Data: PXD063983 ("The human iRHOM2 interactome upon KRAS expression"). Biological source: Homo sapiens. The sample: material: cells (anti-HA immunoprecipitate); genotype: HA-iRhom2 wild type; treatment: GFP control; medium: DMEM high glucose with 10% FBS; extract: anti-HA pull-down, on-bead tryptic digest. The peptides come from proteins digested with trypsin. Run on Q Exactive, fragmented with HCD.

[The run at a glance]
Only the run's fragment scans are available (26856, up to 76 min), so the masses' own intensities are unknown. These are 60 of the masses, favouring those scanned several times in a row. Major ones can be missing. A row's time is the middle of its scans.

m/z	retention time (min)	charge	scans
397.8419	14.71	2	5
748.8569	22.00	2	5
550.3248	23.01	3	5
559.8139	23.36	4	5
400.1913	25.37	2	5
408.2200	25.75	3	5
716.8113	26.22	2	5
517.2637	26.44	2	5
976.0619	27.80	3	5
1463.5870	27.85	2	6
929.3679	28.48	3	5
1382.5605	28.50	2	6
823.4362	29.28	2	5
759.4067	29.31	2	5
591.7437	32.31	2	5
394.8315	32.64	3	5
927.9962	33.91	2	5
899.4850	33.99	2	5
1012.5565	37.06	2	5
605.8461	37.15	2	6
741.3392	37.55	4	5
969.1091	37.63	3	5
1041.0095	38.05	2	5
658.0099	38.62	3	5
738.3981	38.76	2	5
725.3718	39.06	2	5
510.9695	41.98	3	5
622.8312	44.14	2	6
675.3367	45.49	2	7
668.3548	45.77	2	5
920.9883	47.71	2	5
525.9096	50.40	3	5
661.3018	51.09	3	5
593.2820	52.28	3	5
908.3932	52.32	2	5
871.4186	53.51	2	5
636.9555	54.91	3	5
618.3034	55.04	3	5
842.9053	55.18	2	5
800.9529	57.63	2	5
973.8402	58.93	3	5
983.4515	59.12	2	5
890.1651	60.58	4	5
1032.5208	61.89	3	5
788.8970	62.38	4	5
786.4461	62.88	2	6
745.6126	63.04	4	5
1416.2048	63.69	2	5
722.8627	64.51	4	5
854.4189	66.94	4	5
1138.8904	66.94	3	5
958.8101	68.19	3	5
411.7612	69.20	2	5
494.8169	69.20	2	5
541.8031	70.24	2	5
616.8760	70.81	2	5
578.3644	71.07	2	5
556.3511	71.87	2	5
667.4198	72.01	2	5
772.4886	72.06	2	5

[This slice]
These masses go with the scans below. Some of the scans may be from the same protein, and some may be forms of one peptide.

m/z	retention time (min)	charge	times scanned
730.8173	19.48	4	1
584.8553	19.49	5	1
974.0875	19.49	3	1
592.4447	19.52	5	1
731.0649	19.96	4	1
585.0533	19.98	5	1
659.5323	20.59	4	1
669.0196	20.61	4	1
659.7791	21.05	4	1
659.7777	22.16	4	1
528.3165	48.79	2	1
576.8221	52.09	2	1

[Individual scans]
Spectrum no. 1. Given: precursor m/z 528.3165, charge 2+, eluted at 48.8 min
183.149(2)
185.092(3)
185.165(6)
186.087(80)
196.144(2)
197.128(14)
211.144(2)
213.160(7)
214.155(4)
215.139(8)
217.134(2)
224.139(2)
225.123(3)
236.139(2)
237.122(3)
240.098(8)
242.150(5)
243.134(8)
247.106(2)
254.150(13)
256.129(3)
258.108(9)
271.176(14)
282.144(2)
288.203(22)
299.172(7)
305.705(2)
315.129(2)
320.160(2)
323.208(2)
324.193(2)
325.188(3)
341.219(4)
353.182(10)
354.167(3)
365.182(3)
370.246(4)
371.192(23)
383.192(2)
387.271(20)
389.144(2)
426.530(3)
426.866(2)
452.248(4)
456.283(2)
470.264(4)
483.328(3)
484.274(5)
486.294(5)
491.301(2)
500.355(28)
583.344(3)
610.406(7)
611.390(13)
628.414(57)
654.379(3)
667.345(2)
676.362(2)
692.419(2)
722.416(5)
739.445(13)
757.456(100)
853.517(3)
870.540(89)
Proposed sequence: GQIEQLVLR - almost certain, 99%
From: Inactive rhomboid protein 2 (RHBDF2, Q6PJF5)
Marked peaks: {"int(LV-28)": 185.165, "b2": 186.087, "int(LV)": 213.160, "int(QI-28)": 214.155, "int(IE-28)": 215.139, "int(IE-18)": 225.123, "int(EQ-18)": 240.098, "int(QI)": 242.150, "int(IE)": 243.134, "int(EQ)": 258.108, "a3": 271.176, "b3-17": 282.144, "y2": 288.203, "b3": 299.172, "int(QLV)": 341.219, "int(QIE-18)": 353.182, "y3-17": 370.246, "int(QIE)": 371.192, "y3": 387.271, "int(EQLV)": 470.264, "y4-17": 483.328, "int(IEQL)": 484.274, "y4": 500.355, "y5-17": 611.390, "y5": 628.414, "y6-18": 739.445, "y6": 757.456, "y7-17": 853.517, "y7": 870.540}

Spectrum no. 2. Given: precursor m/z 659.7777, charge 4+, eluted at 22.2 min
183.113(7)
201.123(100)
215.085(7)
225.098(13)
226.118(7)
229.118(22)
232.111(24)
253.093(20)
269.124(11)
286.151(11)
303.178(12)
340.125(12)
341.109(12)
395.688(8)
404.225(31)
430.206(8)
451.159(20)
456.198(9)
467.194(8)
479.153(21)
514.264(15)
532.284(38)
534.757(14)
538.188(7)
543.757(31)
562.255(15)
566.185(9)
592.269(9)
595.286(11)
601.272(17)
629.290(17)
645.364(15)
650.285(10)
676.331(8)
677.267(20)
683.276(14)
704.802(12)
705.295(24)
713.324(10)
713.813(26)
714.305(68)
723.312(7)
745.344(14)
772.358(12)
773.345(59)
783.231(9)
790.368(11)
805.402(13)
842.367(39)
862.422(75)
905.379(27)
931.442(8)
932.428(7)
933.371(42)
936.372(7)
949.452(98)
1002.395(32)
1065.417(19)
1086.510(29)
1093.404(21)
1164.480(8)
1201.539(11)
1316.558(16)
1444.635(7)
Proposed sequence: DLERDSGC[+57.0215]C[+57.0215]VQN[+0.9840]DHSGC[+57.0215]IQTQR - highly likely, 90%; or DLERDSGC[+57.0215]C[+57.0215]VQ[+0.9840]NDHSGC[+57.0215]IQTQR - less likely, 10%
These differ only in where the modification sits.
From: Inactive rhomboid protein 2 (RHBDF2, Q6PJF5)
Marked peaks (best match): {"a2": 201.123, "int(HS)": 225.098, "b2": 229.118, "int(DH)": 253.093, "y2-17": 286.151, "y2": 303.178, "int(DHS)": 340.125, "y3": 404.225, "b8(2+)": 467.194, "b4": 514.264, "y4": 532.284, "y9-18(2+)": 534.757, "y9(2+)": 543.757, "y10-18(2+)": 592.269, "y10(2+)": 601.272, "b5": 629.290, "y5": 645.364, "y12-18(2+)": 713.813, "y12-17(2+)": 714.305, "a7": 745.344, "y13(2+)": 772.358, "b7": 773.345, "y6": 805.402, "y7": 862.422, "a8": 905.379, "y8-18": 931.442, "y8-17": 932.428, "b8": 933.371, "y8": 949.452, "a9": 1065.417, "y9": 1086.510, "b9": 1093.404, "y10": 1201.539, "y11": 1316.558, "y12": 1444.635}

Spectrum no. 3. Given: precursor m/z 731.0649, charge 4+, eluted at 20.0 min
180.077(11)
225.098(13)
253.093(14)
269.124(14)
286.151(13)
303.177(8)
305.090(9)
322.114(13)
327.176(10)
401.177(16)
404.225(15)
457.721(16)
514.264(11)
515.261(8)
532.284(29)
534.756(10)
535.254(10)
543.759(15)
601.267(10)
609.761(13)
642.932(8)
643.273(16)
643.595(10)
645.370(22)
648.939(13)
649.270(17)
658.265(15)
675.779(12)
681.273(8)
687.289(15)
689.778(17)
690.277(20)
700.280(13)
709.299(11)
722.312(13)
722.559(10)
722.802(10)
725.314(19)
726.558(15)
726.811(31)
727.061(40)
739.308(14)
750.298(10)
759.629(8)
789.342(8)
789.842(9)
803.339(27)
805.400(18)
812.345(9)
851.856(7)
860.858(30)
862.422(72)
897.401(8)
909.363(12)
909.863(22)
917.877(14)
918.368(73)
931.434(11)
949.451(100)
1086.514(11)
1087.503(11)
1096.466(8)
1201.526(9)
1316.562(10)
Compared with scan 2, the neutral mass is about 285.15 Da heavier. The peaks in common include that scan's y6, y7, y8, y9, y9(2+), y10, y10(2+) and y11. Shifted by that mass, divided by the ion's charge: that scan's b2 to 514.264 (b4 here), b8(2+) to 609.761 (b10(2+) here).
Proposed sequence: ERDLERDSGC[+57.0215]C[+57.0215]VQN[+0.9840]DHSGC[+57.0215]IQTQR - highly likely, 95%
From: Inactive rhomboid protein 2 (RHBDF2, Q6PJF5)
Marked peaks: {"int(HS)": 225.098, "int(DH)": 253.093, "b2-17": 269.124, "b2": 286.151, "y2": 303.177, "int(SGC[+57.0215])": 305.090, "b3": 401.177, "y3": 404.225, "b7(2+)": 457.721, "b4": 514.264, "y4-17": 515.261, "y4": 532.284, "y9-18(2+)": 534.756, "y9-17(2+)": 535.254, "y9(2+)": 543.759, "y10(2+)": 601.267, "b10(2+)": 609.761, "y5": 645.370, "b16(3+)": 658.265, "b11-17(2+)": 681.273, "b11(2+)": 689.778, "b11(2+)+i": 690.277, "precursor-18(4+)": 726.558, "precursor-17(4+)": 726.811, "precursor-17(4+)+i": 727.061, "b12(2+)": 739.308, "b19(3+)": 759.629, "b13(2+)": 803.339, "y6": 805.400, "b14-18(2+)": 851.856, "b14(2+)": 860.858, "y7": 862.422, "b7-17": 897.401, "b15-18(2+)": 909.363, "b15-17(2+)": 909.863, "b15(2+)": 918.368, "y8-18": 931.434, "y8": 949.451, "y9": 1086.514, "y10": 1201.526, "y11": 1316.562}

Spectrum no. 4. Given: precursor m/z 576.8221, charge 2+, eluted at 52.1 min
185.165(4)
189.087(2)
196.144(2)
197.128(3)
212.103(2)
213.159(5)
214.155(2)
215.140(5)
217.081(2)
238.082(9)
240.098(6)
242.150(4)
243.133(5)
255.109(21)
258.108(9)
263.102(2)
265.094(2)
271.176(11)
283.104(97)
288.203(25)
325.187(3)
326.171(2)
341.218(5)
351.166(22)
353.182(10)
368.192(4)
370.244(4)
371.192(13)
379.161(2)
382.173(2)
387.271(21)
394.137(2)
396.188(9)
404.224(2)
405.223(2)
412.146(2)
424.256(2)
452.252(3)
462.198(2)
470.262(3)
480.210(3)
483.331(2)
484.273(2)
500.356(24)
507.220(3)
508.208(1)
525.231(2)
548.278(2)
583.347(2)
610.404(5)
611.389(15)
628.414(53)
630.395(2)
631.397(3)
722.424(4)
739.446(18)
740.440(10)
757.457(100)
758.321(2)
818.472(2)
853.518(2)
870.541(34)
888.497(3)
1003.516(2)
Compared with scan 1, the neutral mass is about 97.01 Da heavier. Shared peaks include scan 1's y2, y3, y4, y5, y6 and y7. Shifted by that mass: scan 1's b2 to 283.104 (b3 here), b3 to 396.188 (b4 here).
Proposed sequence: D[-18.0106]GQIEQLVLR - highly likely, 85%
From: Inactive rhomboid protein 2 (RHBDF2, Q6PJF5)
Marked peaks: {"int(LV-28)": 185.165, "int(LV)": 213.159, "int(QI-28)": 214.155, "int(IE-28)": 215.140, "int(EQ-18)": 240.098, "int(QI)": 242.150, "int(IE)": 243.133, "a3": 255.109, "int(EQ)": 258.108, "b3-18": 265.094, "y2-17": 271.176, "b3": 283.104, "y2": 288.203, "int(QLV)": 341.218, "int(QIE-18)": 353.182, "a4": 368.192, "y3-17": 370.244, "int(QIE)": 371.192, "b4-17": 379.161, "y3": 387.271, "b4": 396.188, "int(EQLV)": 470.262, "y4-17": 483.331, "int(IEQL)": 484.273, "y4": 500.356, "b5-18": 507.220, "b5-17": 508.208, "b5": 525.231, "y5-17": 611.389, "y5": 628.414, "y6-18": 739.446, "y6": 757.457, "y7-17": 853.518, "y7": 870.541}

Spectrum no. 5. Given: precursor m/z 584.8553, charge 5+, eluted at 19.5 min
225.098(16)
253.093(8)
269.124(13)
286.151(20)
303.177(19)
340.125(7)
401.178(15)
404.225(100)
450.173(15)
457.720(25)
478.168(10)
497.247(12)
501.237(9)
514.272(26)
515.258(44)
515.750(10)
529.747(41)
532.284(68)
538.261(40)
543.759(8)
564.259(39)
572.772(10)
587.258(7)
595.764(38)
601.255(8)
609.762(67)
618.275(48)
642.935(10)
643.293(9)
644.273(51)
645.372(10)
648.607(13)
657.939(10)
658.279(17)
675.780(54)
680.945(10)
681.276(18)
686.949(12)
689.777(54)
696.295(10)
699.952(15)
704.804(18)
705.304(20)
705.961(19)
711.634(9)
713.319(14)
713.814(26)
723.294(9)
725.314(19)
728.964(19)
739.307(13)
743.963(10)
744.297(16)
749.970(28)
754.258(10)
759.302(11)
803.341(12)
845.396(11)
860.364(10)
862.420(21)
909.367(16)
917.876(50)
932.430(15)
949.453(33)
Relative to scan 3, this peptide measures about 0.99 Da lighter. The peaks in common include scan 3's b13(2+), y2, y3, y4, y5, y7, y8 and y9(2+). Shifted by that mass, divided by the ion's charge: that scan's b14(2+) to 860.364, b15(2+) to 917.876, b16(3+) to 657.939, b19(3+) to 759.302.
Proposed sequence: ERDLERDSGC[+57.0215]C[+57.0215]VQNDHSGC[+57.0215]IQTQR - almost certain, 99%
From: Inactive rhomboid protein 2 (RHBDF2, Q6PJF5)
Marked peaks: {"int(HS)": 225.098, "int(DH)": 253.093, "b2-17": 269.124, "b2": 286.151, "y2": 303.177, "int(DHS)": 340.125, "b3": 401.178, "y3": 404.225, "b7(2+)": 457.720, "b8(2+)": 501.237, "y4-18": 514.272, "y4-17": 515.258, "b9(2+)": 529.747, "y4": 532.284, "y9(2+)": 543.759, "b10(2+)": 609.762, "y5": 645.372, "b16(3+)": 657.939, "b16(3+)+i": 658.279, "b17(3+)": 686.949, "b11(2+)": 689.777, "b18(3+)": 705.961, "y12-18(2+)": 713.319, "y12-17(2+)": 713.814, "b12(2+)": 739.307, "b19(3+)": 759.302, "b13(2+)": 803.341, "y7-17": 845.396, "b14(2+)": 860.364, "y7": 862.420, "b15-17(2+)": 909.367, "b15(2+)": 917.876, "y8-17": 932.430, "y8": 949.453}

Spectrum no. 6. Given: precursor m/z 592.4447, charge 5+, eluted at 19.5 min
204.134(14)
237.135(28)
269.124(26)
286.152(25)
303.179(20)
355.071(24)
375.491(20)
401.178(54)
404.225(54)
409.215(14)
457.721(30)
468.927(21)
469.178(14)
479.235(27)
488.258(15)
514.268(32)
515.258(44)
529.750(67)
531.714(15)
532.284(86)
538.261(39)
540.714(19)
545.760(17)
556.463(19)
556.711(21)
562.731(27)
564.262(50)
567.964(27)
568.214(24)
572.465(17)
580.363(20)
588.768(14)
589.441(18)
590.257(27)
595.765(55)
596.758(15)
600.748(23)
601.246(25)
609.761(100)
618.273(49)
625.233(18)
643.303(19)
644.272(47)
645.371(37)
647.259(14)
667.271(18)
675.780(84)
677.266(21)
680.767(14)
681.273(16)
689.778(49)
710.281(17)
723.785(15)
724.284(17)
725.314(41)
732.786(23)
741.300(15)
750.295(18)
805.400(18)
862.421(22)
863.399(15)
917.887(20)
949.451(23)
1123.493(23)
Proposed sequence: not identified

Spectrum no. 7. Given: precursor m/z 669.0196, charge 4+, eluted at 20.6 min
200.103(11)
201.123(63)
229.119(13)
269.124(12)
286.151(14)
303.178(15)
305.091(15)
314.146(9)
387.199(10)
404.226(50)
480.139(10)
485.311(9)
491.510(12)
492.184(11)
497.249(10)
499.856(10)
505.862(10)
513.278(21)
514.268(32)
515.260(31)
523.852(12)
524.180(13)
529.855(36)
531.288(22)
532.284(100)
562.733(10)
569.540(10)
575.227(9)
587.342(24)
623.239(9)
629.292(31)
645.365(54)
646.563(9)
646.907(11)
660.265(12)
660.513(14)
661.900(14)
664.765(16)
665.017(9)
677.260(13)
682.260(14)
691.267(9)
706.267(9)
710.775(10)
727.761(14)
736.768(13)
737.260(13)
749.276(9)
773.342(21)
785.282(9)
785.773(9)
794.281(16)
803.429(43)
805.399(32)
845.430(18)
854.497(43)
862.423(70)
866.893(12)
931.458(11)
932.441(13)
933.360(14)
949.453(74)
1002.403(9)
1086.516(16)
Compared with scan 2, the neutral mass is about 36.97 Da heavier. Shared peaks include scan 2's y2, y3, y4, y5, y6, y7, y8 and y9.
Proposed sequence: DLERDSGC[+57.0215]C[+57.0215]VQNDHSGC[+57.0215]IQTQR and a calcium ion in place of two protons (+37.947 Da), position not fixed by the fragments - highly likely, 90%
From: Inactive rhomboid protein 2 (RHBDF2, Q6PJF5)
Marked peaks: {"a2": 201.123, "b2": 229.119, "y2-17": 286.151, "y2": 303.178, "int(SGC[+57.0215])": 305.091, "y3-17": 387.199, "y3": 404.226, "b4": 514.268, "y4-17": 515.260, "y4": 532.284, "b5": 629.292, "y5": 645.365, "precursor-17(4+)": 664.765, "precursor-17(4+)+i": 665.017, "y11(2+)": 677.260, "y17(3+)": 682.260, "b7": 773.342, "b13-18(2+)": 785.282, "b13-17(2+)": 785.773, "b13(2+)": 794.281, "y6": 805.399, "y7": 862.423, "y8-18": 931.458, "y8-17": 932.441, "b8": 933.360, "y8": 949.453, "y9": 1086.516}

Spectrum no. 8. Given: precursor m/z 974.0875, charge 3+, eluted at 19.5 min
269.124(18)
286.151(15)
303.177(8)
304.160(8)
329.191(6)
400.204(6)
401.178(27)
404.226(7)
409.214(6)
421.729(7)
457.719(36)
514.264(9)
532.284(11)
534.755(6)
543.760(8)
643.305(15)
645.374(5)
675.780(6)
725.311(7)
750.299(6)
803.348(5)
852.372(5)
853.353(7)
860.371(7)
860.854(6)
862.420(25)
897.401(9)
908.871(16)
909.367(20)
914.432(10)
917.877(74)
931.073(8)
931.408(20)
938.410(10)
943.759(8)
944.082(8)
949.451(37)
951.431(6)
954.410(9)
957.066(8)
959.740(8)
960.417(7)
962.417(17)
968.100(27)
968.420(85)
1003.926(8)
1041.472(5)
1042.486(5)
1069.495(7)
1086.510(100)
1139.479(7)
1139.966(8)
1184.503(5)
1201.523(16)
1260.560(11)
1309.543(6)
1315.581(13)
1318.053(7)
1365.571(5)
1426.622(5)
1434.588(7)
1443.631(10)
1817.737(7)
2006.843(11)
The same neutral mass as scan 5, at another charge and at about the same time. Shared peaks include scan 5's b15(2+), y2, y3, y4, y5, y7, y8 and y9(2+).
Proposed sequence: ERDLERDSGC[+57.0215]C[+57.0215]VQNDHSGC[+57.0215]IQTQR - almost certain, 99%
From: Inactive rhomboid protein 2 (RHBDF2, Q6PJF5)
Marked peaks: {"b2-17": 269.124, "b2": 286.151, "y2": 303.177, "b6(2+)": 400.204, "b3": 401.178, "y3": 404.226, "b7(2+)": 457.719, "b4": 514.264, "y4": 532.284, "y9-18(2+)": 534.755, "y9(2+)": 543.760, "b5": 643.305, "y5": 645.374, "b13(2+)": 803.348, "b14(2+)": 860.371, "y7": 862.420, "b7-17": 897.401, "b15-18(2+)": 908.871, "b15-17(2+)": 909.367, "b7": 914.432, "b15(2+)": 917.877, "y23(3+)": 931.073, "y23(3+)+i": 931.408, "y8": 949.451, "precursor-17(3+)": 968.420, "y17(2+)": 1003.926, "y9-17": 1069.495, "y9": 1086.510, "y19(2+)": 1139.479, "y10-17": 1184.503, "b22(2+)": 1309.543, "y11": 1315.581, "y22(2+)": 1318.053, "y12-17": 1426.622, "y12": 1443.631, "b15-17": 1817.737, "y17": 2006.843}

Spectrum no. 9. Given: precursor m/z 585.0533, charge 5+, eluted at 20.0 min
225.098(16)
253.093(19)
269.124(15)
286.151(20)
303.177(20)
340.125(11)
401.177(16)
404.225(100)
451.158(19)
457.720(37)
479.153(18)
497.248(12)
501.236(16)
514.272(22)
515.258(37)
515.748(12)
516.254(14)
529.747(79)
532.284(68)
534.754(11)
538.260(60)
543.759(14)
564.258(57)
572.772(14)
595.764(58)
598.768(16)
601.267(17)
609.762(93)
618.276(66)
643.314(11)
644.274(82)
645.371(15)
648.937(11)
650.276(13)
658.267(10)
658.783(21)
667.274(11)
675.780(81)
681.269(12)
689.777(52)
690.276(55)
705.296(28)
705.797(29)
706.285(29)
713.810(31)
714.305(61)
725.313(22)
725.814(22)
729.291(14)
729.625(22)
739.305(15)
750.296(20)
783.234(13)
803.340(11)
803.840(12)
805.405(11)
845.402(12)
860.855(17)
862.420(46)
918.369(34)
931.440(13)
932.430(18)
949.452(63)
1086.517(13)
The same neutral mass as scan 3, at another charge and at about the same time. The peaks in common include that scan's y4, y5, y6, y7, y8, y9, y9(2+) and y10(2+).
Proposed sequence: ERDLERDSGC[+57.0215]C[+57.0215]VQN[+0.9840]DHSGC[+57.0215]IQTQR - highly likely, 90%; or ERDLERDSGC[+57.0215]C[+57.0215]VQ[+0.9840]NDHSGC[+57.0215]IQTQR - less likely, 5%
These differ only in where the modification sits.
From: Inactive rhomboid protein 2 (RHBDF2, Q6PJF5)
Marked peaks (best match): {"int(HS)": 225.098, "int(DH)": 253.093, "b2-17": 269.124, "b2": 286.151, "y2": 303.177, "int(DHS)": 340.125, "b3": 401.177, "y3": 404.225, "b7(2+)": 457.720, "b8(2+)": 501.236, "y4-18": 514.272, "y4-17": 515.258, "b9(2+)": 529.747, "y4": 532.284, "y9-18(2+)": 534.754, "y9(2+)": 543.759, "y10(2+)": 601.267, "b10(2+)": 609.762, "y5": 645.371, "y11-17(2+)": 650.276, "b16(3+)": 658.267, "y11(2+)": 658.783, "b11-17(2+)": 681.269, "b11(2+)": 689.777, "b11(2+)+i": 690.276, "b18(3+)": 706.285, "y12-18(2+)": 713.810, "y12-17(2+)": 714.305, "b12(2+)": 739.305, "b13(2+)": 803.340, "b13(2+)+i": 803.840, "y6": 805.405, "b14(2+)": 860.855, "y7": 862.420, "b15(2+)": 918.369, "y8-18": 931.440, "y8-17": 932.430, "y8": 949.452, "y9": 1086.517}

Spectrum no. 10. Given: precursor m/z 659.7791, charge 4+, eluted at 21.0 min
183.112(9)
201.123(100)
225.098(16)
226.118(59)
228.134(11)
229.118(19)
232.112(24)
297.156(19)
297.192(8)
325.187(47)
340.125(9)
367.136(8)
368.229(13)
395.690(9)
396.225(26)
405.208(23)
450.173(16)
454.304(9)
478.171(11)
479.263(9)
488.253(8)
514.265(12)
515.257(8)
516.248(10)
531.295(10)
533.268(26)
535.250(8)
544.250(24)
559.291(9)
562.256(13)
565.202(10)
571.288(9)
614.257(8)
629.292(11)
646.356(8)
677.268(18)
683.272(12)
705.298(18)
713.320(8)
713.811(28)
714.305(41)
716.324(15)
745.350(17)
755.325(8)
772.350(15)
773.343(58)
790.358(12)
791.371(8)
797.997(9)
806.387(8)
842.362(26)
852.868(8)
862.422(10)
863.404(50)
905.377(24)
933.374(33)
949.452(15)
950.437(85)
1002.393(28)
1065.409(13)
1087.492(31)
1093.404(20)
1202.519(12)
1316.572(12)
Same precursor as scan 2. A modification may sit on another residue here, which would move the fragments between the two sites. Shared peaks include that scan's b2, b4, b5, b7, b8, b9, y11 and y13(2+).
Proposed sequence: DLERDSGC[+57.0215]C[+57.0215]VQNDHSGC[+57.0215]IQTQ[+0.9840]R - highly likely, 95%
From: Inactive rhomboid protein 2 (RHBDF2, Q6PJF5)
Marked peaks: {"a2": 201.123, "int(HS)": 225.098, "int(VQ)": 228.134, "b2": 229.118, "int(DHS)": 340.125, "int(NDH)": 367.136, "y3": 405.208, "b4": 514.265, "y4-18": 515.257, "y4-17": 516.248, "y4": 533.268, "y9-18(2+)": 535.250, "y9(2+)": 544.250, "b5": 629.292, "y5": 646.356, "y12-18(2+)": 713.811, "y12-17(2+)": 714.305, "b6": 716.324, "a7": 745.350, "b7-18": 755.325, "y13(2+)": 772.350, "b7": 773.343, "y6": 806.387, "y7": 863.404, "a8": 905.377, "b8": 933.374, "y8": 950.437, "a9": 1065.409, "y9": 1087.492, "b9": 1093.404, "y10": 1202.519, "y11": 1316.572}

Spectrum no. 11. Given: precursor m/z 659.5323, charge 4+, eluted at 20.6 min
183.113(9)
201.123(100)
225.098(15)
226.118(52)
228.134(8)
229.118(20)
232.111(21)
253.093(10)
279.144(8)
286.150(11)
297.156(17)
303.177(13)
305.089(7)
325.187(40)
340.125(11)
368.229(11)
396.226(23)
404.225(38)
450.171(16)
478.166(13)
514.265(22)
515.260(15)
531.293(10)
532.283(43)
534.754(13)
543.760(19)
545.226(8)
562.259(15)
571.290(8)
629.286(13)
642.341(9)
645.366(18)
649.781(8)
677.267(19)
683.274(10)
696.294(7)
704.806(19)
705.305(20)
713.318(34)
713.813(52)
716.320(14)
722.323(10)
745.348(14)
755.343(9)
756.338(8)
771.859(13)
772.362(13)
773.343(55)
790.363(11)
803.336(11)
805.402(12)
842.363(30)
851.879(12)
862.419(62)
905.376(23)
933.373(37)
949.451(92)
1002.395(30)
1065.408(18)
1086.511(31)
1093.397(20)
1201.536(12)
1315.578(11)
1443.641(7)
Compared with scan 2, this peptide measures about 0.98 Da lighter. Recurring here: that scan's y4, y5, y6, y7, y8, y9, y9(2+) and y10. Moved by the same mass, divided by the ion's charge: scan 2's y11 to 1315.578, y12 to 1443.641, y13(2+) to 771.859.
Proposed sequence: DLERDSGC[+57.0215]C[+57.0215]VQNDHSGC[+57.0215]IQTQR - almost certain, 99%
From: Inactive rhomboid protein 2 (RHBDF2, Q6PJF5)
Marked peaks: {"a2": 201.123, "int(HS)": 225.098, "int(VQ)": 228.134, "b2": 229.118, "int(DH)": 253.093, "y2-17": 286.150, "y2": 303.177, "int(SGC[+57.0215])": 305.089, "int(DHS)": 340.125, "y3": 404.225, "b4": 514.265, "y4-17": 515.260, "y4": 532.283, "y9-18(2+)": 534.754, "y9(2+)": 543.760, "b5": 629.286, "y5": 645.366, "y11-17(2+)": 649.781, "y12-18(2+)": 713.318, "y12-17(2+)": 713.813, "b6": 716.320, "y12(2+)": 722.323, "a7": 745.348, "y13(2+)": 771.859, "y13(2+)+i": 772.362, "b7": 773.343, "y6": 805.402, "y14(2+)": 851.879, "y7": 862.419, "a8": 905.376, "b8": 933.373, "y8": 949.451, "a9": 1065.408, "y9": 1086.511, "b9": 1093.397, "y10": 1201.536, "y11": 1315.578, "y12": 1443.641}

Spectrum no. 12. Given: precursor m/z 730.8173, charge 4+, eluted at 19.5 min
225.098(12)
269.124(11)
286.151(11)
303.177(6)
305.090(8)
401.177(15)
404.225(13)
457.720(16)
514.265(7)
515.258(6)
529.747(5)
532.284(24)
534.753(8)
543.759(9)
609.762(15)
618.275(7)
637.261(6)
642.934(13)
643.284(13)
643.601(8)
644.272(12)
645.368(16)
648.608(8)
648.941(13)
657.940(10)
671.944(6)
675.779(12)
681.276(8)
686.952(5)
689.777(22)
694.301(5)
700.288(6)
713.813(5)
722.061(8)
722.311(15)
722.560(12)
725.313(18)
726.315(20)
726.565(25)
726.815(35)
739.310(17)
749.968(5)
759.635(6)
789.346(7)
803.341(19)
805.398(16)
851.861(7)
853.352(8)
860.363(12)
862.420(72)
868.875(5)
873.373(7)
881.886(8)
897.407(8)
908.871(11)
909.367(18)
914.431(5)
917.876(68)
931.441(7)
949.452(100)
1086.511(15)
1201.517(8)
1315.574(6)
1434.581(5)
The same neutral mass as scan 5, at another charge and at about the same time. Recurring here: scan 5's b17(3+), y2, y3, y4, y5, y7, y8 and y9(2+).
Proposed sequence: ERDLERDSGC[+57.0215]C[+57.0215]VQNDHSGC[+57.0215]IQTQR - almost certain, 99%
From: Inactive rhomboid protein 2 (RHBDF2, Q6PJF5)
Marked peaks: {"int(HS)": 225.098, "b2-17": 269.124, "b2": 286.151, "y2": 303.177, "int(SGC[+57.0215])": 305.090, "b3": 401.177, "y3": 404.225, "b7(2+)": 457.720, "b4": 514.265, "y4-17": 515.258, "b9(2+)": 529.747, "y4": 532.284, "y9-18(2+)": 534.753, "y9(2+)": 543.759, "b10(2+)": 609.762, "y5": 645.368, "b16(3+)": 657.940, "b17(3+)": 686.952, "b11(2+)": 689.777, "y12-17(2+)": 713.813, "precursor-18(4+)": 726.315, "precursor-17(4+)": 726.565, "precursor-17(4+)+i": 726.815, "b12(2+)": 739.310, "b13(2+)": 803.341, "y6": 805.398, "b14(2+)": 860.363, "y7": 862.420, "b7-17": 897.407, "b15-18(2+)": 908.871, "b15-17(2+)": 909.367, "b7": 914.431, "b15(2+)": 917.876, "y8-18": 931.441, "y8": 949.452, "y9": 1086.511, "y11": 1315.574}

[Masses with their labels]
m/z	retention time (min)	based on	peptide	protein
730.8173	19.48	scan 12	ERDLERDSGC[+57.0215]C[+57.0215]VQNDHSGC[+57.0215]IQTQR	RHBDF2
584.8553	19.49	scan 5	ERDLERDSGC[+57.0215]C[+57.0215]VQNDHSGC[+57.0215]IQTQR	RHBDF2
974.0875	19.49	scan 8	ERDLERDSGC[+57.0215]C[+57.0215]VQNDHSGC[+57.0215]IQTQR	RHBDF2
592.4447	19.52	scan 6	unknown	-
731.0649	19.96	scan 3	ERDLERDSGC[+57.0215]C[+57.0215]VQN[+0.9840]DHSGC[+57.0215]IQTQR	RHBDF2
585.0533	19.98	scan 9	ERDLERDSGC[+57.0215]C[+57.0215]VQN[+0.9840]DHSGC[+57.0215]IQTQR (site uncertain)	RHBDF2
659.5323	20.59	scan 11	DLERDSGC[+57.0215]C[+57.0215]VQNDHSGC[+57.0215]IQTQR	RHBDF2
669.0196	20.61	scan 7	DLERDSGC[+57.0215]C[+57.0215]VQNDHSGC[+57.0215]IQTQR + a calcium ion in place of two protons (+37.947 Da) (site open)	RHBDF2
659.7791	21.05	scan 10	DLERDSGC[+57.0215]C[+57.0215]VQNDHSGC[+57.0215]IQTQ[+0.9840]R	RHBDF2
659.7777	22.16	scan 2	DLERDSGC[+57.0215]C[+57.0215]VQN[+0.9840]DHSGC[+57.0215]IQTQR (site uncertain)	RHBDF2
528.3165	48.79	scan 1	GQIEQLVLR	RHBDF2
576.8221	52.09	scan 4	D[-18.0106]GQIEQLVLR	RHBDF2

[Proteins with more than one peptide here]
- Scans 1, 2, 3, 4, 5, 7, 8, 9, 10, 11 and 12: 4 peptides of Inactive rhomboid protein 2 (RHBDF2, Q6PJF5). These scans cover residues 480-513 of its 856 residues.